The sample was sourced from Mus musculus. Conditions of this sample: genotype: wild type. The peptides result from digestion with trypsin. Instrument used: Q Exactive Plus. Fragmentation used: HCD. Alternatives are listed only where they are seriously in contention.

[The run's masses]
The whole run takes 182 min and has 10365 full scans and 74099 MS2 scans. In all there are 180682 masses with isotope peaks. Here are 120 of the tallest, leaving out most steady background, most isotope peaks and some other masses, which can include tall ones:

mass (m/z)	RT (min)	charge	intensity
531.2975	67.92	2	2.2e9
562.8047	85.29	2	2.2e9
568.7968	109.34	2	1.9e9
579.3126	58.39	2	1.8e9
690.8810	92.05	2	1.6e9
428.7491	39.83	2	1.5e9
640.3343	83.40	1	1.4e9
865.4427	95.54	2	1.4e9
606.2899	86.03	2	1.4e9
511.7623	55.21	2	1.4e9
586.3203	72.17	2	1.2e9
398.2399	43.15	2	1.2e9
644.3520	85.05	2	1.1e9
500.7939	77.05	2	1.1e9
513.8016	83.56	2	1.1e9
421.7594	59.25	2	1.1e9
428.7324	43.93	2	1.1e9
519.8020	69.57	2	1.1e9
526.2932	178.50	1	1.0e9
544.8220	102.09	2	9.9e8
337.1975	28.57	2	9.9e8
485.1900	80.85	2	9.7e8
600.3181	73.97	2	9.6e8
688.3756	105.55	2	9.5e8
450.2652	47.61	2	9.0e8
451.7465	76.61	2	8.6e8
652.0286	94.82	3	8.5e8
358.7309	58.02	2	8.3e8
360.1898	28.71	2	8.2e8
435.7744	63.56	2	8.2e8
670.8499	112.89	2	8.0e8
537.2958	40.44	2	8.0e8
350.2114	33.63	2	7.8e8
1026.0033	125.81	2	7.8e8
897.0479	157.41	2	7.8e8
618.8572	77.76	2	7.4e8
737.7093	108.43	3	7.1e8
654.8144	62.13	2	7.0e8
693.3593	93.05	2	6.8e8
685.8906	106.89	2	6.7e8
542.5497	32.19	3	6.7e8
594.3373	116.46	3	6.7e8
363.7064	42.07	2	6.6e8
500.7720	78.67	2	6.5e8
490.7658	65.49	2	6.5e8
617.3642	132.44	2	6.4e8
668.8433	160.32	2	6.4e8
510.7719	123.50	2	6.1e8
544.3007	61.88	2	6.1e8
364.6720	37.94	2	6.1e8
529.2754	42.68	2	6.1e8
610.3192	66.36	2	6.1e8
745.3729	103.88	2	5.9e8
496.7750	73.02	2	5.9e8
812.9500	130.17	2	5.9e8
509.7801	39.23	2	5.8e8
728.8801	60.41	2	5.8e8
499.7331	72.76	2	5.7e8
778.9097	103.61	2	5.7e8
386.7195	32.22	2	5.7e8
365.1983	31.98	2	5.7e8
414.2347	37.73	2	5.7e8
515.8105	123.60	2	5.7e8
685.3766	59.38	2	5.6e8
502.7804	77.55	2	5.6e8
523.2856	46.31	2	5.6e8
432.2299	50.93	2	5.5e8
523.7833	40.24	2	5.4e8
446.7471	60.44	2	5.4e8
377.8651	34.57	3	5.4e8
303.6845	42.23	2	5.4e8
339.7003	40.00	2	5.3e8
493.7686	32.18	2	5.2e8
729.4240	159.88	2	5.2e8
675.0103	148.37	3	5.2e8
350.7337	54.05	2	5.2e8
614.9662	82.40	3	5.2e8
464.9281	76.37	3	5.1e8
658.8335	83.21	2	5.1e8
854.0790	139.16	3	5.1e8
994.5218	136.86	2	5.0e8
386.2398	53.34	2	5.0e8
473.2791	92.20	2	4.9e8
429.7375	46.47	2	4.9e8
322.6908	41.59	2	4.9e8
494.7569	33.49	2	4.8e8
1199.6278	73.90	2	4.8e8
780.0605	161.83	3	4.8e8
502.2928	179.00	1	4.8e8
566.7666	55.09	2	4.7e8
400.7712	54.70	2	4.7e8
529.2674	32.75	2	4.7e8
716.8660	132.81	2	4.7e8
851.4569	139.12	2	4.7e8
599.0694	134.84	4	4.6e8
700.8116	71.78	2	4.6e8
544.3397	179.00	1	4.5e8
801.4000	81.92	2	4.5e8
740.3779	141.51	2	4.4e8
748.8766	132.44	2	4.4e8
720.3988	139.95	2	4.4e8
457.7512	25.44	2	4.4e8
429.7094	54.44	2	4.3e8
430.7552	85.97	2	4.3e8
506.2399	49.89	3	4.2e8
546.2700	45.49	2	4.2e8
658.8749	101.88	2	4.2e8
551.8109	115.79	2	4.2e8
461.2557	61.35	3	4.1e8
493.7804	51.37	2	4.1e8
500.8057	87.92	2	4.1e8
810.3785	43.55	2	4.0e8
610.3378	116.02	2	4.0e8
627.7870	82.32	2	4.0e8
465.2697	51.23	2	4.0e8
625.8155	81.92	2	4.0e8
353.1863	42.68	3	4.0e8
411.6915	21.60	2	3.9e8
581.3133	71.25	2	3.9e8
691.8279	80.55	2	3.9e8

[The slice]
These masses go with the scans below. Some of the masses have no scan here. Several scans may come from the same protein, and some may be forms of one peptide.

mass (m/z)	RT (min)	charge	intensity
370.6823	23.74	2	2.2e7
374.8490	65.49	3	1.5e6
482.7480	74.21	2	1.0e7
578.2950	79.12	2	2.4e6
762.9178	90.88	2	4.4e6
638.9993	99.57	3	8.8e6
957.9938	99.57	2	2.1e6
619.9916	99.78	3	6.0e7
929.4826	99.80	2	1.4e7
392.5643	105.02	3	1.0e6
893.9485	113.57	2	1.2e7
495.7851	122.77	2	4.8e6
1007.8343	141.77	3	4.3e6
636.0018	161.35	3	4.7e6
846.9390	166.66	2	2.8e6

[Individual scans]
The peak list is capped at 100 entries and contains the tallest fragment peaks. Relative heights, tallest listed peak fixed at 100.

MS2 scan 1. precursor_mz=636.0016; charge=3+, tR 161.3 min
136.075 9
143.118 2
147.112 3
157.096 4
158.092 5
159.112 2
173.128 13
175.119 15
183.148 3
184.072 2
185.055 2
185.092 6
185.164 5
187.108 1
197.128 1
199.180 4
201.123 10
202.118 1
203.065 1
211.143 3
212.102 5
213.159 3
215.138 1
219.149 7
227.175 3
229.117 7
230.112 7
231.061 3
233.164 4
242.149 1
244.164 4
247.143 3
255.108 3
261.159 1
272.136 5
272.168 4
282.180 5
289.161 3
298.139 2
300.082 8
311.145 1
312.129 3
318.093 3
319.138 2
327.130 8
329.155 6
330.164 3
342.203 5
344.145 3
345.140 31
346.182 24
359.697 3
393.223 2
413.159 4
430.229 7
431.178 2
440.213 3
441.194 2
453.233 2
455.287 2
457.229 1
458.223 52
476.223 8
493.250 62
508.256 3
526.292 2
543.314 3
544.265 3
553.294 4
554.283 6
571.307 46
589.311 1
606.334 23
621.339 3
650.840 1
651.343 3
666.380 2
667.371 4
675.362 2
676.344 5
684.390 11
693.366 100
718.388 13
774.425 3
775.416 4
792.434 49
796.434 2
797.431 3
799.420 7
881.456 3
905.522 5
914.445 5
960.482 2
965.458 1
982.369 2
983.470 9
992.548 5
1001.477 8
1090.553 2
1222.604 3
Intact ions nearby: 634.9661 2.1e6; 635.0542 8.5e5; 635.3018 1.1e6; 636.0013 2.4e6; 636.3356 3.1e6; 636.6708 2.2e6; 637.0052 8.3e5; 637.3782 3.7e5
Possible identities:
- [Carbamidomethyl]-ATDLLLDDSLVSLFGNR - fair, 70%
Fragment assignments: y1 +R = 175.119; y2 +N = 289.161; y3 +G = 346.182; y4 +F = 493.250; y5 +L = 606.334; y6 +S = 693.366; y7 +V = 792.434; y8 +L = 905.522; y9 +S = 992.548; y11 +DD = 1222.604; b2 +[Carbamidomethyl]-AT = 230.112; b3 +D = 345.140; b4 +L = 458.223; b5 +L = 571.307; b6 +L = 684.390; b7 +D = 799.420; b8 +D = 914.445; b9 +S = 1001.477; y1-17 = 158.092; y2-17 = 272.136; y3-17 = 329.155; y4-17 = 476.223; y5-17 = 589.311; y6-18 = 675.362; y6-17 = 676.344; y7-18 = 774.425; y10-17 = 1090.553; b2-18 = 212.102; b3-18 = 327.130; b4-18 = 440.213; b5-18 = 553.294; b6-18 = 666.380; b9-18 = 983.470; a2 = 202.118; a4 = 430.229; a5 = 543.314; VS-28 internal = 159.112; SL-28 internal = 173.128; DS-18 internal = 185.055; LV-28 internal = 185.164; VS internal = 187.108; LL-28 internal = 199.180; SL internal = 201.123; DS internal = 203.065; LV internal = 213.159; LL internal = 227.175; DL internal = 229.117; DD internal = 231.061; LF-28 internal = 233.164; LF internal = 261.159; DDS-18 internal = 300.082; DDS internal = 318.093; FGN internal = 319.138; TDL internal = 330.164; DLL internal = 342.203; LDD internal = 344.145; LDDS internal = 431.178; DLLL internal = 455.287; LLDD internal = 457.229

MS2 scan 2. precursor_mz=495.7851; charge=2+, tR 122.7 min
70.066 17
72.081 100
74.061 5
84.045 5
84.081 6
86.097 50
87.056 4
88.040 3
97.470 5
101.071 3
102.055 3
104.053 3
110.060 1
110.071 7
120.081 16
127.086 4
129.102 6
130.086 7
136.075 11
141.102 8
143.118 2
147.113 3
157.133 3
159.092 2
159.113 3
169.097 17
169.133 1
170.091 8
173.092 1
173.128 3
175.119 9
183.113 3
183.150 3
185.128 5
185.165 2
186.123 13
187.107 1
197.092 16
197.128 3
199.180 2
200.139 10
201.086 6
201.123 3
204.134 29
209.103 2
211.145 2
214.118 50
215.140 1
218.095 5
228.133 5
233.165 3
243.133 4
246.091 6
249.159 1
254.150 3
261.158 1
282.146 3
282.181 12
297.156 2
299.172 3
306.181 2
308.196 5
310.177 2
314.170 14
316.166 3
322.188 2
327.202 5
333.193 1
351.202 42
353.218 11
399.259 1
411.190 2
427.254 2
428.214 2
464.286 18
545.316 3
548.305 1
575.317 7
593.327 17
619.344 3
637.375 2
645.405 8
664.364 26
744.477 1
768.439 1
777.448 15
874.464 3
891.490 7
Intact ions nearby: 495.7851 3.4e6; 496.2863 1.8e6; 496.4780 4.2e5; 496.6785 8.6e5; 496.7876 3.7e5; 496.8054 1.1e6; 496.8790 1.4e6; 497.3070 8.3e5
Possible identities: unknown

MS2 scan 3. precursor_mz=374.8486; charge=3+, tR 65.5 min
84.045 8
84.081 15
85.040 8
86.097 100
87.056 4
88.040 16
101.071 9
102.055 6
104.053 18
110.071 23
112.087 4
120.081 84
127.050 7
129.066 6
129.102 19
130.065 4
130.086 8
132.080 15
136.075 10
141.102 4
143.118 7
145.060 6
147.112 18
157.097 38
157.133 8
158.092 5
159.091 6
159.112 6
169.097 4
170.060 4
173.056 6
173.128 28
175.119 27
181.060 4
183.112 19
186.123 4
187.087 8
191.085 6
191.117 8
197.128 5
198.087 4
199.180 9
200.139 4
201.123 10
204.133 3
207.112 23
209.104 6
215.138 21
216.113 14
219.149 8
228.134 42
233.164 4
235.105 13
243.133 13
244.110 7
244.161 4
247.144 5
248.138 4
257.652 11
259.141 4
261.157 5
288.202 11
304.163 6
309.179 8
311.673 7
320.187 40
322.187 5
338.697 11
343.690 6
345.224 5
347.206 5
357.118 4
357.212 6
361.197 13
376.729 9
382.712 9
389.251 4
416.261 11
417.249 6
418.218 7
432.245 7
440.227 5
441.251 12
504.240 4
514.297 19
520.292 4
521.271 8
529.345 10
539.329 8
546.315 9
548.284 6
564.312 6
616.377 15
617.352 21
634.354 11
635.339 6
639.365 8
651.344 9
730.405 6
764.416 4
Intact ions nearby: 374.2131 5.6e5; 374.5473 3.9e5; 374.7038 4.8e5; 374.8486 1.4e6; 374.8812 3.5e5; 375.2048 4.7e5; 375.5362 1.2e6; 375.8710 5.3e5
Possible identities:
- DGADFAK[Carbamidomethyl]WR - fair, 75%
Fragment assignments: y1 +R = 175.119; y2 +W = 361.197; y3 +K[Carbamidomethyl] = 546.315; y4 +A = 617.352; y4^2+ = 309.179; y5 +F = 764.416; y5^2+ = 382.712; y6^2+ +D = 440.227; b2 +DG = 173.056; y1-17 = 158.092; a1 = 88.040; a2 = 145.060; imm R-17 = 112.087; imm F = 120.081; imm W = 159.091

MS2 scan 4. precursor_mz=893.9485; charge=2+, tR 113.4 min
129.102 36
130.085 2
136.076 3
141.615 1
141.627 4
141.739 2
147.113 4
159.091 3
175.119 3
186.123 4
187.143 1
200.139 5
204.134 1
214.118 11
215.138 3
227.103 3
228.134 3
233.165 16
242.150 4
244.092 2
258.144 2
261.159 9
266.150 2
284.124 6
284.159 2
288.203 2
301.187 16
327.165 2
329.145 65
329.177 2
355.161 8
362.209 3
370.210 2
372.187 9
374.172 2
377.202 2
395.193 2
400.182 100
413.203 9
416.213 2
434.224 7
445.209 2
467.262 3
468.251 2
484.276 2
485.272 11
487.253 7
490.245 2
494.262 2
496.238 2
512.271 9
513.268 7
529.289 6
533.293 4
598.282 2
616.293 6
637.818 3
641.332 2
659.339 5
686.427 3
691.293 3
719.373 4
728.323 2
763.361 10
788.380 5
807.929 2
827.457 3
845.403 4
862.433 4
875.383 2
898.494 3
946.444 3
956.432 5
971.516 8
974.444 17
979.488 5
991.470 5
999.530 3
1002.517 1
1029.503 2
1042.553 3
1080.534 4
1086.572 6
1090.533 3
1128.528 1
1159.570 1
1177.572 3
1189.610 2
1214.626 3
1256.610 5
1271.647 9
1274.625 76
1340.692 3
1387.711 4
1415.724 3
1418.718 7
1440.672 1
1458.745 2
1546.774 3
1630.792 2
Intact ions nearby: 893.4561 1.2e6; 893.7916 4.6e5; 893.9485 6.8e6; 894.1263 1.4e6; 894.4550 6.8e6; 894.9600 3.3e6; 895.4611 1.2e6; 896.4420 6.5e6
Possible identities:
- [Carbamidomethyl]-VGDAIPSVEVFEGEPGK - good, 90%
Fragment assignments: y1 +K = 147.113; y2 +G = 204.134; y3 +P = 301.187; y5 +GE = 487.253; y6 +E = 616.293; y7 +F = 763.361; y8 +V = 862.433; y9 +E = 991.470; y9^2+ = 496.238; y10 +V = 1090.533; y11 +S = 1177.572; y12 +P = 1274.625; y12^2+ = 637.818; y13 +I = 1387.711; y14 +A = 1458.745; y16 +GD = 1630.792; b2 +[Carbamidomethyl]-VG = 214.118; b3 +D = 329.145; b4 +A = 400.182; b5 +I = 513.268; y1-17 = 130.085; y3-17 = 284.159; y4-17 = 413.203; y6-18 = 598.282; y8-17 = 845.403; y9-17 = 974.444; y11-18 = 1159.570; y12-18 = 1256.610; a1 = 129.102; a2 = 186.123; a4 = 372.187; a5 = 485.272; EP internal = 227.103; GDA internal = 244.092; GEP internal = 284.124; PSVEV internal = 512.271; PSVEVF internal = 659.339

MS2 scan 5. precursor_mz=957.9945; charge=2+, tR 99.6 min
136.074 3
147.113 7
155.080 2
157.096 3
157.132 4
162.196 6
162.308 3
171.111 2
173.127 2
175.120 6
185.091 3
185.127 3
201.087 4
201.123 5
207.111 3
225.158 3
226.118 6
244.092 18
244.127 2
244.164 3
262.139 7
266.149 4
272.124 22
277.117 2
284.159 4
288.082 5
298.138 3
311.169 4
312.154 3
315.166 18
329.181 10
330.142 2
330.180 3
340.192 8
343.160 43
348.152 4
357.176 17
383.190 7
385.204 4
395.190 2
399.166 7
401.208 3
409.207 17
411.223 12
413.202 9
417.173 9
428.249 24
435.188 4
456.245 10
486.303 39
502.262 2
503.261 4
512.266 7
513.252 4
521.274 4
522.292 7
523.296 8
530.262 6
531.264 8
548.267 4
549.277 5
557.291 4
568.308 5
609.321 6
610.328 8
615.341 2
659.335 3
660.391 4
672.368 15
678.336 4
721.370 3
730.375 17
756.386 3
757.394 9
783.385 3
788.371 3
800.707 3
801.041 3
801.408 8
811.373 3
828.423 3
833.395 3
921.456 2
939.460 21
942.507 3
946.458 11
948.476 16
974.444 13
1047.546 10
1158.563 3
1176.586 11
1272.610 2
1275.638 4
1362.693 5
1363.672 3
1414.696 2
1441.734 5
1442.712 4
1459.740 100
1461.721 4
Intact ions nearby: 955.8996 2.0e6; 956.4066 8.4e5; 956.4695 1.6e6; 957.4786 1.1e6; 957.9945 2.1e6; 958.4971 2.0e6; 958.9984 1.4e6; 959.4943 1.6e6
Possible identities:
- VGDAIPSVEVFEGEPGK[Carbamidomethyl]K - fair, 70%
Fragment assignments: y1 +K = 147.113; y4 +PGK[Carbamidomethyl] = 486.303; y5 +E = 615.341; y6 +G = 672.368; y7 +E = 801.408; y8 +F = 948.476; y9 +V = 1047.546; y10 +E = 1176.586; y12 +SV = 1362.693; y13 +P = 1459.740; y13^2+ = 730.375; b2 +VG = 157.096; b3 +D = 272.124; b4 +A = 343.160; b5 +I = 456.245; y13-18 = 1441.734; y13-17 = 1442.712; y13-18^2+ = 721.370; a3 = 244.127; a4 = 315.166; a5 = 428.249; PG internal = 155.080; AI-28 internal = 157.132; PS internal = 185.091; AI internal = 185.127; GDA internal = 244.092; PSV-18 internal = 266.149; FE internal = 277.117; PSV internal = 284.159; GDAI internal = 357.176; PSVE internal = 413.202; PSVEVF internal = 659.335

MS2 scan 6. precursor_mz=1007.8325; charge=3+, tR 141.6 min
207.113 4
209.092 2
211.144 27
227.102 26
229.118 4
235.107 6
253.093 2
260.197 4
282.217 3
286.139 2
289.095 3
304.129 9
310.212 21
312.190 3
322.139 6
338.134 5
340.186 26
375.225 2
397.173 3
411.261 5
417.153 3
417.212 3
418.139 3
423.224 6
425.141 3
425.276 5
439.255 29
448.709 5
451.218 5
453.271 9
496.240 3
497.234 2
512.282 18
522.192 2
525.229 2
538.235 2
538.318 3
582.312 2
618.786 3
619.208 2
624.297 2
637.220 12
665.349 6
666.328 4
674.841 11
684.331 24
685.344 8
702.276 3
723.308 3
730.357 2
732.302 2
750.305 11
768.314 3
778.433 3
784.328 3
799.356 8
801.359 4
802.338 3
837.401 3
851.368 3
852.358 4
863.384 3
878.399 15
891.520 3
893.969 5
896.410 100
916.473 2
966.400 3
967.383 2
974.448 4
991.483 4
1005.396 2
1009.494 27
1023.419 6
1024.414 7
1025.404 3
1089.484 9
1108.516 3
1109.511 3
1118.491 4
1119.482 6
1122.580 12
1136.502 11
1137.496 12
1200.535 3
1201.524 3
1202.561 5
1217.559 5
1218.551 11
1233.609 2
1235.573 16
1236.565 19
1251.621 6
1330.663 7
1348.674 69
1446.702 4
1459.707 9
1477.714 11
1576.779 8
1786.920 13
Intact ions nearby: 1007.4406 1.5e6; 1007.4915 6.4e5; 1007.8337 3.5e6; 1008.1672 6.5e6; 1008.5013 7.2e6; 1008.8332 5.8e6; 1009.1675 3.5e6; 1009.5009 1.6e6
Possible identities:
- YASIC[Carbamidomethyl]QQN[Deamidated]GIVPIVEPEILPDGDHDLK - good, 90%
- YASIC[Carbamidomethyl]QQ[Deamidated]NGIVPIVEPEILPDGDHDLK - speculative, 5%
The site of the modification is ambiguous.
Fragment assignments (top candidate): y2 +LK = 260.197; y3 +D = 375.225; y4 +H = 512.282; y6 +GD = 684.331; y7 +D = 799.356; y8 +P = 896.410; y8^2+ = 448.709; y9 +L = 1009.494; y10 +I = 1122.580; y11 +E = 1251.621; y12 +P = 1348.674; y12^2+ = 674.841; y13 +E = 1477.714; y14 +V = 1576.779; y16 +PI = 1786.920; y16^2+ = 893.969; b2 +YA = 235.107; b3 +S = 322.139; b6 +IC[Carbamidomethyl]Q = 723.308; b7 +Q = 851.368; b8 +N[Deamidated] = 966.400; b9 +G = 1023.419; b10 +I = 1136.502; b11 +V = 1235.573; y8-18 = 878.399; y9-18 = 991.483; y9-18^2+ = 496.240; y11-18 = 1233.609; y12-18 = 1330.663; y13-18 = 1459.707; y13-18^2+ = 730.357; b3-18 = 304.129; b4-18 = 417.212; b10-18 = 1118.491; b10-17 = 1119.482; b11-18 = 1217.559; b11-17 = 1218.551; a2 = 207.113; a10 = 1108.516; EP-18 internal = 209.092; PI internal = 211.144; EP internal = 227.102; VE internal = 229.118; DH internal = 253.093; N[Deamidated]GI internal = 286.139; C[Carbamidomethyl]Q internal = 289.095; IVP internal = 310.212; PEI internal = 340.186; C[Carbamidomethyl]QQ internal = 417.153; DGDH internal = 425.141; PIVE internal = 439.255; PEIL internal = 453.271; PDGDH internal = 522.192; PDGDHD internal = 637.220; PIVEPE internal = 665.349; b9 M+1 = 1024.414; a10 M+1 = 1109.511; b10 M+1 = 1137.496

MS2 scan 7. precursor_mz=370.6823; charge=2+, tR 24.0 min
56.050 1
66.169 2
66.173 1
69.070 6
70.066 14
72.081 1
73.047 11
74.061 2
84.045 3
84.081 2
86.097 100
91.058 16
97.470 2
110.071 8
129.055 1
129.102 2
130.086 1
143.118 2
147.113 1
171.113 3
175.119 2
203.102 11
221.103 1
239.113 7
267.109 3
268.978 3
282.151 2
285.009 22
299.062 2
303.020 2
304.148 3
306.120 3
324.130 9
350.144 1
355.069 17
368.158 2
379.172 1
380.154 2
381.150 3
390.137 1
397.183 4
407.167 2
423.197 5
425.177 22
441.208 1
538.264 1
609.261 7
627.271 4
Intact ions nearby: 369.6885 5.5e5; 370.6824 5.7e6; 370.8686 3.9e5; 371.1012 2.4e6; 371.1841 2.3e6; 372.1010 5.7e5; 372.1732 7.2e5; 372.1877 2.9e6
Possible identities:
- IGEHTPS - fair, 70%
Fragment assignments: y2 +PS = 203.102; y3 +T = 304.148; y4 +H = 441.208; y6 +GE = 627.271; b2 +IG = 171.113; b5 +EHT = 538.264; y4-18 = 423.197; y6-18 = 609.261; a2 = 143.118; HT-18 internal = 221.103; HT internal = 239.113; EH internal = 267.109; GEH-18 internal = 306.120; GEH internal = 324.130; EHT-18 internal = 350.144; EHT internal = 368.158; GEHT internal = 425.177; imm P = 70.066; imm T = 74.061; imm E-18 = 84.045; imm L/I = 86.097; imm H = 110.071

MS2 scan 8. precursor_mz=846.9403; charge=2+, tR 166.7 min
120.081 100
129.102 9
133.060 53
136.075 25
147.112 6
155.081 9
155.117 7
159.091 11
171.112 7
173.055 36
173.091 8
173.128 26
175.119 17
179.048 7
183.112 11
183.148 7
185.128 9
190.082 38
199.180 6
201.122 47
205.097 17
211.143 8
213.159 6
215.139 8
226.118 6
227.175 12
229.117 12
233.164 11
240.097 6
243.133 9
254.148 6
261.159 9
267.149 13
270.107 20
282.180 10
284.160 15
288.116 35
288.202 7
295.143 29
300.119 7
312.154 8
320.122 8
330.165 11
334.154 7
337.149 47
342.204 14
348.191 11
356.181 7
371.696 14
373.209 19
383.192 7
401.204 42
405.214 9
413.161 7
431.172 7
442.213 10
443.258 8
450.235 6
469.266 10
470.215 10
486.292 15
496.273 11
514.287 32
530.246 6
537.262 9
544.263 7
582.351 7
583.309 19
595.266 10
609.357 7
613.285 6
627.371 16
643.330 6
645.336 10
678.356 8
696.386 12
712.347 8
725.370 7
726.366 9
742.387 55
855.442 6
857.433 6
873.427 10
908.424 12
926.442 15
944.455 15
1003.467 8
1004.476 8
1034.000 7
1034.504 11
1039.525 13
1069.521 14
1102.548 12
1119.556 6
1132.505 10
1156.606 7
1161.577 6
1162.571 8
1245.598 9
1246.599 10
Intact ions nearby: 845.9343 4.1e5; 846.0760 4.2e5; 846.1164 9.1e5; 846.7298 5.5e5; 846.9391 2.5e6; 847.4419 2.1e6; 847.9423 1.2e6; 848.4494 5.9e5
Possible identities:
- ATDLLLDDSLVSLFGN - firm, 99%
Fragment assignments: y1 +N = 133.060; y2 +G = 190.082; y3 +F = 337.149; y4 +L = 450.235; y5 +S = 537.262; b2 +AT = 173.091; b3 +D = 288.116; b4 +L = 401.204; b5 +L = 514.287; b6 +L = 627.371; b7 +D = 742.387; b8 +D = 857.433; b9 +S = 944.455; b11 +LV = 1156.606; y2-17 = 173.055; y3-17 = 320.122; y11-18 = 1161.577; y11-17 = 1162.571; b2-18 = 155.081; b3-18 = 270.107; b4-18 = 383.192; b5-18 = 496.273; b6-18 = 609.357; b9-18 = 926.442; b10-18 = 1039.525; a4 = 373.209; a5 = 486.292; SL-28 internal = 173.128; SL-18 internal = 183.112; LL-28 internal = 199.180; SL internal = 201.122; FG internal = 205.097; LV internal = 213.159; LL internal = 227.175; DL internal = 229.117; LF-28 internal = 233.164; LF internal = 261.159; TDL-18 internal = 312.154; TDL internal = 330.165; SLF internal = 348.191; SLFG internal = 405.214; LDDS internal = 431.172; imm F = 120.081

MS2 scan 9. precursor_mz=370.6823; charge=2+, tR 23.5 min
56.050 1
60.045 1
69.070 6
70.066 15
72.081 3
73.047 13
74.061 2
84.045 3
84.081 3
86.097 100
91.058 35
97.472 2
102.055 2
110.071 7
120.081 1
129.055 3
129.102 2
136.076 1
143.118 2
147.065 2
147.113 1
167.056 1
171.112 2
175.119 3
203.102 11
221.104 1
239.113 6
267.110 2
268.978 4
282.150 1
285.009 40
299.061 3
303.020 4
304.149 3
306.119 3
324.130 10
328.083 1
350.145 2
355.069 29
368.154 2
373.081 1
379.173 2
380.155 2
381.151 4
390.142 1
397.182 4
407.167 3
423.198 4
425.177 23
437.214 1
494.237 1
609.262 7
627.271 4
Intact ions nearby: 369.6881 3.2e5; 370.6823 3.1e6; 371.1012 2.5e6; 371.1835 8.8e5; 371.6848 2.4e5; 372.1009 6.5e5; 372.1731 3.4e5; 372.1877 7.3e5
Possible identities:
- IGEHTPS - fair, 65%
Fragment assignments: y2 +PS = 203.102; y3 +T = 304.149; y4^2+ +H = 221.104; y6 +GE = 627.271; b2 +IG = 171.112; b4 +EH = 437.214; y4-18 = 423.198; y6-18 = 609.262; a2 = 143.118; HT internal = 239.113; EH internal = 267.110; GEH-18 internal = 306.119; GEH internal = 324.130; EHT-18 internal = 350.145; EHT internal = 368.154; GEHT internal = 425.177; imm S = 60.045; imm P = 70.066; imm T = 74.061; imm E-18 = 84.045; imm L/I = 86.097; imm E = 102.055; imm H = 110.071

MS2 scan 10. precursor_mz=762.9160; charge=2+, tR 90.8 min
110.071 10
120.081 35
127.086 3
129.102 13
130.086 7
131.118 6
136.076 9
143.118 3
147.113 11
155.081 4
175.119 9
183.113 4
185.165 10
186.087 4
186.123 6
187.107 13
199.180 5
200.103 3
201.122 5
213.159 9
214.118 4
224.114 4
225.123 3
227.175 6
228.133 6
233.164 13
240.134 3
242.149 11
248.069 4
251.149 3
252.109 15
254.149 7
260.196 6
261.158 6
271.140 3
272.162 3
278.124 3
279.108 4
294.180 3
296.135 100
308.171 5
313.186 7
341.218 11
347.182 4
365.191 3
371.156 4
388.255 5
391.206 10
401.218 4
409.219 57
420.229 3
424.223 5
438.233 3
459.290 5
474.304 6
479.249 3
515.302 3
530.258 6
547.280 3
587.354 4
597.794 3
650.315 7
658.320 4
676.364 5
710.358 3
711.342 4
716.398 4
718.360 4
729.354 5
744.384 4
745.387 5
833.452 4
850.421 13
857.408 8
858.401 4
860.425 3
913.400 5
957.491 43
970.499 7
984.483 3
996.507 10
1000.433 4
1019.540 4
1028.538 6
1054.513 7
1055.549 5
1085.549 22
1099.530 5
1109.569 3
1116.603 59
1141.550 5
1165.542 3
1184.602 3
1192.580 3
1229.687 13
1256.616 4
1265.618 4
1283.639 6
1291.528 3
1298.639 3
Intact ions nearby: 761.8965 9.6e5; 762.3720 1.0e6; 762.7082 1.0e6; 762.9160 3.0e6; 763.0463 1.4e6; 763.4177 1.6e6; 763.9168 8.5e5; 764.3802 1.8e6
Possible identities:
- TH[Carbamidomethyl]LPGFVEQAGALK - tentative, 45%
- [Carbamidomethyl]-THLPGFVEQAGALK - speculative, 25%
The site of the modification is ambiguous.
Fragment assignments (top candidate): y1 +K = 147.113; y2 +L = 260.196; y4 +GA = 388.255; y5 +A = 459.290; y6 +Q = 587.354; y7 +E = 716.398; y10 +GFV = 1019.540; y11 +P = 1116.603; y12 +L = 1229.687; b2 +TH[Carbamidomethyl] = 296.135; b3 +L = 409.219; b6 +PGF = 710.358; b11^2+ = 597.794; b12 +A = 1265.618; y1-18 = 129.102; y1-17 = 130.086; b2-18 = 278.124; b3-18 = 391.206; PG-28 internal = 127.086; PG internal = 155.081; QA internal = 200.103; GAL internal = 242.149; H[Carbamidomethyl]L internal = 308.171; AGAL internal = 313.186; PGFV internal = 401.218; PGFVE internal = 530.258; PGFVEQ internal = 658.320; imm H = 110.071; imm F = 120.081

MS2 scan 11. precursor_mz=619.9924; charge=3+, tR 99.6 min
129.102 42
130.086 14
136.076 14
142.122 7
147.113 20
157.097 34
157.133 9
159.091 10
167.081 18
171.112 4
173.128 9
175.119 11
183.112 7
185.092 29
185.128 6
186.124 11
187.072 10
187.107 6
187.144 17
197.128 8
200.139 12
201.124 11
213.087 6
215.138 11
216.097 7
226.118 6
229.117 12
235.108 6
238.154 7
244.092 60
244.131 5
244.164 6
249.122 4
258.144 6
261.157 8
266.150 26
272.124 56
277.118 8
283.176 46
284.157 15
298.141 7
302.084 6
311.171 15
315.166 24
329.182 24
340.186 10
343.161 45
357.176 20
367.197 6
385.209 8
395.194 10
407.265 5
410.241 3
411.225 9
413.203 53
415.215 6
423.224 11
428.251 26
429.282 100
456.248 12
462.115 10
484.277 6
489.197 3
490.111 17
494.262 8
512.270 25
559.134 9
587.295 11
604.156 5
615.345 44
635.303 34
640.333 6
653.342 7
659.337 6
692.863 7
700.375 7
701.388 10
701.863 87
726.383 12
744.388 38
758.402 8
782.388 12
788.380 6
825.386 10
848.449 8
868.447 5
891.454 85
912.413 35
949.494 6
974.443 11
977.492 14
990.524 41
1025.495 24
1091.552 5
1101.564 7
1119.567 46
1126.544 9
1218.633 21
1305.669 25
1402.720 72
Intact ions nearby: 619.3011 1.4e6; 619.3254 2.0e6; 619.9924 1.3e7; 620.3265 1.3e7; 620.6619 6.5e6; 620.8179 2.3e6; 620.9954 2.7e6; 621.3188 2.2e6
Possible identities:
- VGDAIPSVEVFEGEPGKK - firm, 99%
Fragment assignments: y1 +K = 147.113; y4 +PGK = 429.282; y6 +GE = 615.345; y7 +E = 744.388; y8 +F = 891.454; y9 +V = 990.524; y10 +E = 1119.567; y11 +V = 1218.633; y12 +S = 1305.669; y12^2+ = 653.342; y13 +P = 1402.720; y13^2+ = 701.863; y14^2+ +I = 758.402; b2 +VG = 157.097; b3 +D = 272.124; b4 +A = 343.161; b5 +I = 456.248; b7 +PS = 640.333; b9 +VE = 868.447; y1-17 = 130.086; y7-18 = 726.383; y10-18 = 1101.564; y13-18^2+ = 692.863; b10-18 = 949.494; a2 = 129.102; a3 = 244.131; a4 = 315.166; a5 = 428.251; AI-28 internal = 157.133; PS-18 internal = 167.081; PS internal = 185.092; AI internal = 185.128; GK internal = 186.124; DA internal = 187.072; SV internal = 187.107; VE-28 internal = 201.124; VE internal = 229.117; GDA internal = 244.092; FE-28 internal = 249.122; FE internal = 277.118; PGK internal = 283.176; GDAI internal = 357.176; PSVE internal = 413.203; SVEV internal = 415.215; PSVEV internal = 512.270; PSVEVF internal = 659.337
Another precursor seems to contribute: LTLSC[Carbamidomethyl]EEFIK (2+), giving b2 = 215.138; y3 = 407.265; y7 = 912.413; y8 = 1025.495; y9 = 1126.544

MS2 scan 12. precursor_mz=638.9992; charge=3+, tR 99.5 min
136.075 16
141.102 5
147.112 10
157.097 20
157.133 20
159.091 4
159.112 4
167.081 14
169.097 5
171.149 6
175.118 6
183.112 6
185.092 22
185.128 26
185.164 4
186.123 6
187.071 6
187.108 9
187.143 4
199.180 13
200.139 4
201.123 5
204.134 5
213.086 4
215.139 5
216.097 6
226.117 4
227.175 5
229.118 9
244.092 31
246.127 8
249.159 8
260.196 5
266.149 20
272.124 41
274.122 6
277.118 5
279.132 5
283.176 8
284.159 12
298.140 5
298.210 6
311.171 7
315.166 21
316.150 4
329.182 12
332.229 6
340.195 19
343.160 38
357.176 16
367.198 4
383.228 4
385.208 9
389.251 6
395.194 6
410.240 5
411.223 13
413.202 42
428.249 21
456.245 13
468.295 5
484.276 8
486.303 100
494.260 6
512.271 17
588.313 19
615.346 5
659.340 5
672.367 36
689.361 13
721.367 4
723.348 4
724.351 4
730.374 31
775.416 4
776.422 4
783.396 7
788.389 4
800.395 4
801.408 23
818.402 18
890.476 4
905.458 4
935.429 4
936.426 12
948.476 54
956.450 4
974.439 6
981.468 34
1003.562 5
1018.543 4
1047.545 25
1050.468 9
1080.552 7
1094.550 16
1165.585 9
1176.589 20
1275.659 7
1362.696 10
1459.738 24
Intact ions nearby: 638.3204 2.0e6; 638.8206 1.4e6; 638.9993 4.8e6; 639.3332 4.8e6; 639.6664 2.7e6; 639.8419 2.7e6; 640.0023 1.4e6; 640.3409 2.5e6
Against scan 11, the neutral mass is about 57.02 Da heavier. Recurring here: scan 11's b2, b3, b4 and b5. Moved by the same mass: that scan's y1 to 204.134, y4 to 486.303, y6 to 672.367, y7 to 801.408, y8 to 948.476.
Possible identities:
- VGDAIPSVEVFEGEPGKK[Carbamidomethyl] - fair, 70%
Fragment assignments: y1 +K[Carbamidomethyl] = 204.134; y2 +K = 332.229; y3 +G = 389.251; y4 +P = 486.303; y5 +E = 615.346; y6 +G = 672.367; y7 +E = 801.408; y8 +F = 948.476; y9 +V = 1047.545; y10 +E = 1176.589; y11 +V = 1275.659; y12 +S = 1362.696; y13 +P = 1459.738; y13^2+ = 730.374; b2 +VG = 157.097; b3 +D = 272.124; b4 +A = 343.160; b5 +I = 456.245; y1-18 = 186.123; y1-17 = 187.108; y4-18 = 468.295; y7-18 = 783.396; y13-18^2+ = 721.367; a4 = 315.166; a5 = 428.249; GDA internal = 244.092; PSV-18 internal = 266.149; PGK internal = 283.176; PSV internal = 284.159; SVE-18 internal = 298.140; SVE internal = 316.150; GDAI internal = 357.176; PSVE internal = 413.202; PSVEV internal = 512.271; PSVEVF internal = 659.340

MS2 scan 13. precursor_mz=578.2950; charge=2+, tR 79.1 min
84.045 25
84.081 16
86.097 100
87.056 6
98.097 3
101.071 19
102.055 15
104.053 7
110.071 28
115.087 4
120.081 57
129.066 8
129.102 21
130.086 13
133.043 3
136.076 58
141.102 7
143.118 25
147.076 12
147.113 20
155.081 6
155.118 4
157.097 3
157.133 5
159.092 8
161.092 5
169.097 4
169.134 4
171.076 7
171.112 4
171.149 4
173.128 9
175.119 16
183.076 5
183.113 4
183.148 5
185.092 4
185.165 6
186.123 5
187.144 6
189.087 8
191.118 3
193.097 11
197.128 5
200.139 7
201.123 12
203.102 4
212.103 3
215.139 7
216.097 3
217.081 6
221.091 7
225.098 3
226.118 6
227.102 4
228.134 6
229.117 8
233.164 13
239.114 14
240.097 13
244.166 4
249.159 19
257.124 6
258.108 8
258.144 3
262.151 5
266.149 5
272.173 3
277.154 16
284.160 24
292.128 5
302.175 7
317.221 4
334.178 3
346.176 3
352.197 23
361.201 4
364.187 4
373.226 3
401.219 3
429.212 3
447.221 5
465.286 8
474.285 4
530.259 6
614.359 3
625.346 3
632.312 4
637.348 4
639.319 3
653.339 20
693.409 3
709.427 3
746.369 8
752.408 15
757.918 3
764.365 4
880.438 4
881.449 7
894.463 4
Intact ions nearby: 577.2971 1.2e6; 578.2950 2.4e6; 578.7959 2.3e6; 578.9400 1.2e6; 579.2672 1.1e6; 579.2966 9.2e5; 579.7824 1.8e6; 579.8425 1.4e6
Possible identities:
- THLPGFVEQAG - fair, 75%
Fragment assignments: y2 +AG = 147.076; b2 +TH = 239.114; b3 +L = 352.197; b6 +PGF = 653.339; b7 +V = 752.408; b8 +E = 881.449; y2-18 = 129.066; y3-18 = 257.124; y3-17 = 258.108; a6 = 625.346; PGFV internal = 401.219; PGFVE internal = 530.259; imm E-18 = 84.045; imm L/I = 86.097; imm Q = 101.071; imm E = 102.055; imm H = 110.071; imm F = 120.081

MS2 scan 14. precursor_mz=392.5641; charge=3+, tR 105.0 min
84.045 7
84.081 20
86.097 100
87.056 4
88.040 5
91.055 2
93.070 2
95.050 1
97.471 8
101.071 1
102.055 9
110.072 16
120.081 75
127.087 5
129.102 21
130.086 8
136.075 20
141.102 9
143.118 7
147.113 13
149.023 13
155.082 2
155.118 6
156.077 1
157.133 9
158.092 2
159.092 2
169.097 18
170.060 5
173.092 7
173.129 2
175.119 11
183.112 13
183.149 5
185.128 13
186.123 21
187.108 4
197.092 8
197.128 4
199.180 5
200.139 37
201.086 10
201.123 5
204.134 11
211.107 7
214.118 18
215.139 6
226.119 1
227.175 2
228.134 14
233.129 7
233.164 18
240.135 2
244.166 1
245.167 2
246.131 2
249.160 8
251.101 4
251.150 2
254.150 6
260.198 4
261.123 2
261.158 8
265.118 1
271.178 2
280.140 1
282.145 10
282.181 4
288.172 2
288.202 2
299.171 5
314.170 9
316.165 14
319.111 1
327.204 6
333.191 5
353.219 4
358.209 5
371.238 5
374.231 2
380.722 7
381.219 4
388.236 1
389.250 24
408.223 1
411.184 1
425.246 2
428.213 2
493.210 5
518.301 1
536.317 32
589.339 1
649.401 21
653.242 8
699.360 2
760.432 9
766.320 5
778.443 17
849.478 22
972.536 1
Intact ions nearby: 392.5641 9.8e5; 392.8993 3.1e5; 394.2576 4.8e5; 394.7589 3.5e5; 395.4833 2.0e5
Possible identities:
- VNLAELFK[Carbamidomethyl]GK - fair, 75%
Fragment assignments: y1 +K = 147.113; y2 +G = 204.134; y3 +K[Carbamidomethyl] = 389.250; y4 +F = 536.317; y5 +L = 649.401; y6 +E = 778.443; y7 +A = 849.478; y7^2+ = 425.246; b2 +VN = 214.118; b3 +L = 327.204; y1-18 = 129.102; y1-17 = 130.086; y2-17 = 187.108; y3-18 = 371.238; y6-18 = 760.432; y6-18^2+ = 380.722; b2-17 = 197.092; a2 = 186.123; LA-28 internal = 157.133; AE-28 internal = 173.092; LA internal = 185.128; NL-28 internal = 200.139; AE internal = 201.086; NL internal = 228.134; LF-28 internal = 233.164; LF internal = 261.158; NLA internal = 299.171; LAE internal = 314.170; FK[Carbamidomethyl] internal = 333.191; NLAE internal = 428.213; imm E-18 = 84.045; imm K-17 = 84.081; imm L/I = 86.097; imm N = 87.056; imm E = 102.055; imm F = 120.081

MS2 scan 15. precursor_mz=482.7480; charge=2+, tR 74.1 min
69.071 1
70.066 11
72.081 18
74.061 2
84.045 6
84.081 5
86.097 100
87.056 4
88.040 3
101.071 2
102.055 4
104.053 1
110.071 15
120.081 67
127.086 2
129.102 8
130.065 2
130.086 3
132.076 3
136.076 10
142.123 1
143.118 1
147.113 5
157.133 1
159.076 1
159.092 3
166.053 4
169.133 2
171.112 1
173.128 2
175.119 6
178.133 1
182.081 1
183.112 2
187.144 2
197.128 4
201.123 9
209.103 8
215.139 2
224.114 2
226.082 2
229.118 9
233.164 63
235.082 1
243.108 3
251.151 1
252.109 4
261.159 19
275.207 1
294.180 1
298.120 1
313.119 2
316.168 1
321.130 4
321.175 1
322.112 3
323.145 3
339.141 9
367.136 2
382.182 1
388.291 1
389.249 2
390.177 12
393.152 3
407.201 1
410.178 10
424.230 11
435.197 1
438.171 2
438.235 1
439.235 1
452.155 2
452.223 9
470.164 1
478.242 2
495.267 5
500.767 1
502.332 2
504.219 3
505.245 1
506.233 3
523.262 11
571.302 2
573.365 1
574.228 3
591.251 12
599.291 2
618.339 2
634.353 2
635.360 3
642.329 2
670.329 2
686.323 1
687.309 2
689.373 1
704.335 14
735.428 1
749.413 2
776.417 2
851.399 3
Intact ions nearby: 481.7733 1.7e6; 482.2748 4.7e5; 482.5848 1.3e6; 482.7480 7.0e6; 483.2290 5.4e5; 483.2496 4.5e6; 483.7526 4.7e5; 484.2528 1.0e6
Possible identities:
- LFISNHAY - good, 90%
Fragment assignments: y1 +Y = 182.081; y3 +HA = 390.177; y4 +N = 504.219; y5 +S = 591.251; y6 +I = 704.335; y7 +F = 851.399; b2 +LF = 261.159; y5-17 = 574.228; y6-18 = 686.323; y6-17 = 687.309; a2 = 233.164; IS-28 internal = 173.128; IS-18 internal = 183.112; IS internal = 201.123; HA internal = 209.103; NH-28 internal = 224.114; NH internal = 252.109; SNH-18 internal = 321.130; NHA internal = 323.145; SNH internal = 339.141; SNHA internal = 410.178; ISNH internal = 452.223; imm L/I = 86.097; imm N = 87.056; imm H = 110.071; imm F = 120.081; imm Y = 136.076

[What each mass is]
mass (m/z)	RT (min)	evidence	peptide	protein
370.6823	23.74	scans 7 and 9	IGEHTPS (uncertain)	Aldoa, if the peptide is right
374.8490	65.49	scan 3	DGADFAK[Carbamidomethyl]WR (uncertain)	Aldoa (or a close relative), if the peptide is right
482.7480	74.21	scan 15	LFISNHAY	Aldoa
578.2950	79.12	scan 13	THLPGFVEQAG (uncertain)	Prdx5, if the peptide is right
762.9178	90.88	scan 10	TH[Carbamidomethyl]LPGFVEQAGALK (only a guess)	Prdx5, if the peptide is right
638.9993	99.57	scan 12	VGDAIPSVEVFEGEPGKK[Carbamidomethyl] (uncertain)	Prdx5, if the peptide is right
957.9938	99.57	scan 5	VGDAIPSVEVFEGEPGK[Carbamidomethyl]K (uncertain)	Prdx5, if the peptide is right
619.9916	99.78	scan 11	VGDAIPSVEVFEGEPGKK	Prdx5
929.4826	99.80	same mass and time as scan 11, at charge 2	VGDAIPSVEVFEGEPGKK	Prdx5
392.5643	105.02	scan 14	VNLAELFK[Carbamidomethyl]GK (uncertain)	Prdx5, if the peptide is right
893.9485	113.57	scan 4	[Carbamidomethyl]-VGDAIPSVEVFEGEPGK	Prdx5
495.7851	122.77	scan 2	unknown	-
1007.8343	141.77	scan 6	YASIC[Carbamidomethyl]QQN[Deamidated]GIVPIVEPEILPDGDHDLK (site uncertain)	Aldoa (or a close relative)
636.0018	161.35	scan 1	[Carbamidomethyl]-ATDLLLDDSLVSLFGNR (uncertain)	Prdx5, if the peptide is right
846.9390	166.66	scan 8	ATDLLLDDSLVSLFGN	Prdx5

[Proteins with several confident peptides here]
- Scans 4, 8 and 11: 3 peptides of Peroxiredoxin-5, mitochondrial (Prdx5, P99029). These scans cover residues 54-71 and 156-171 of its 210 residues. Scans 1, 5, 10, 12, 13 and 14 may belong here too.
- Scans 6 and 15: 2 peptides of Fructose-bisphosphate aldolase A (Aldoa, P05064). These scans cover residues 174-200 and 357-364 of its 364 residues. 1 of the peptides could also come from a close relative. Scans 3, 7 and 9 may belong here too.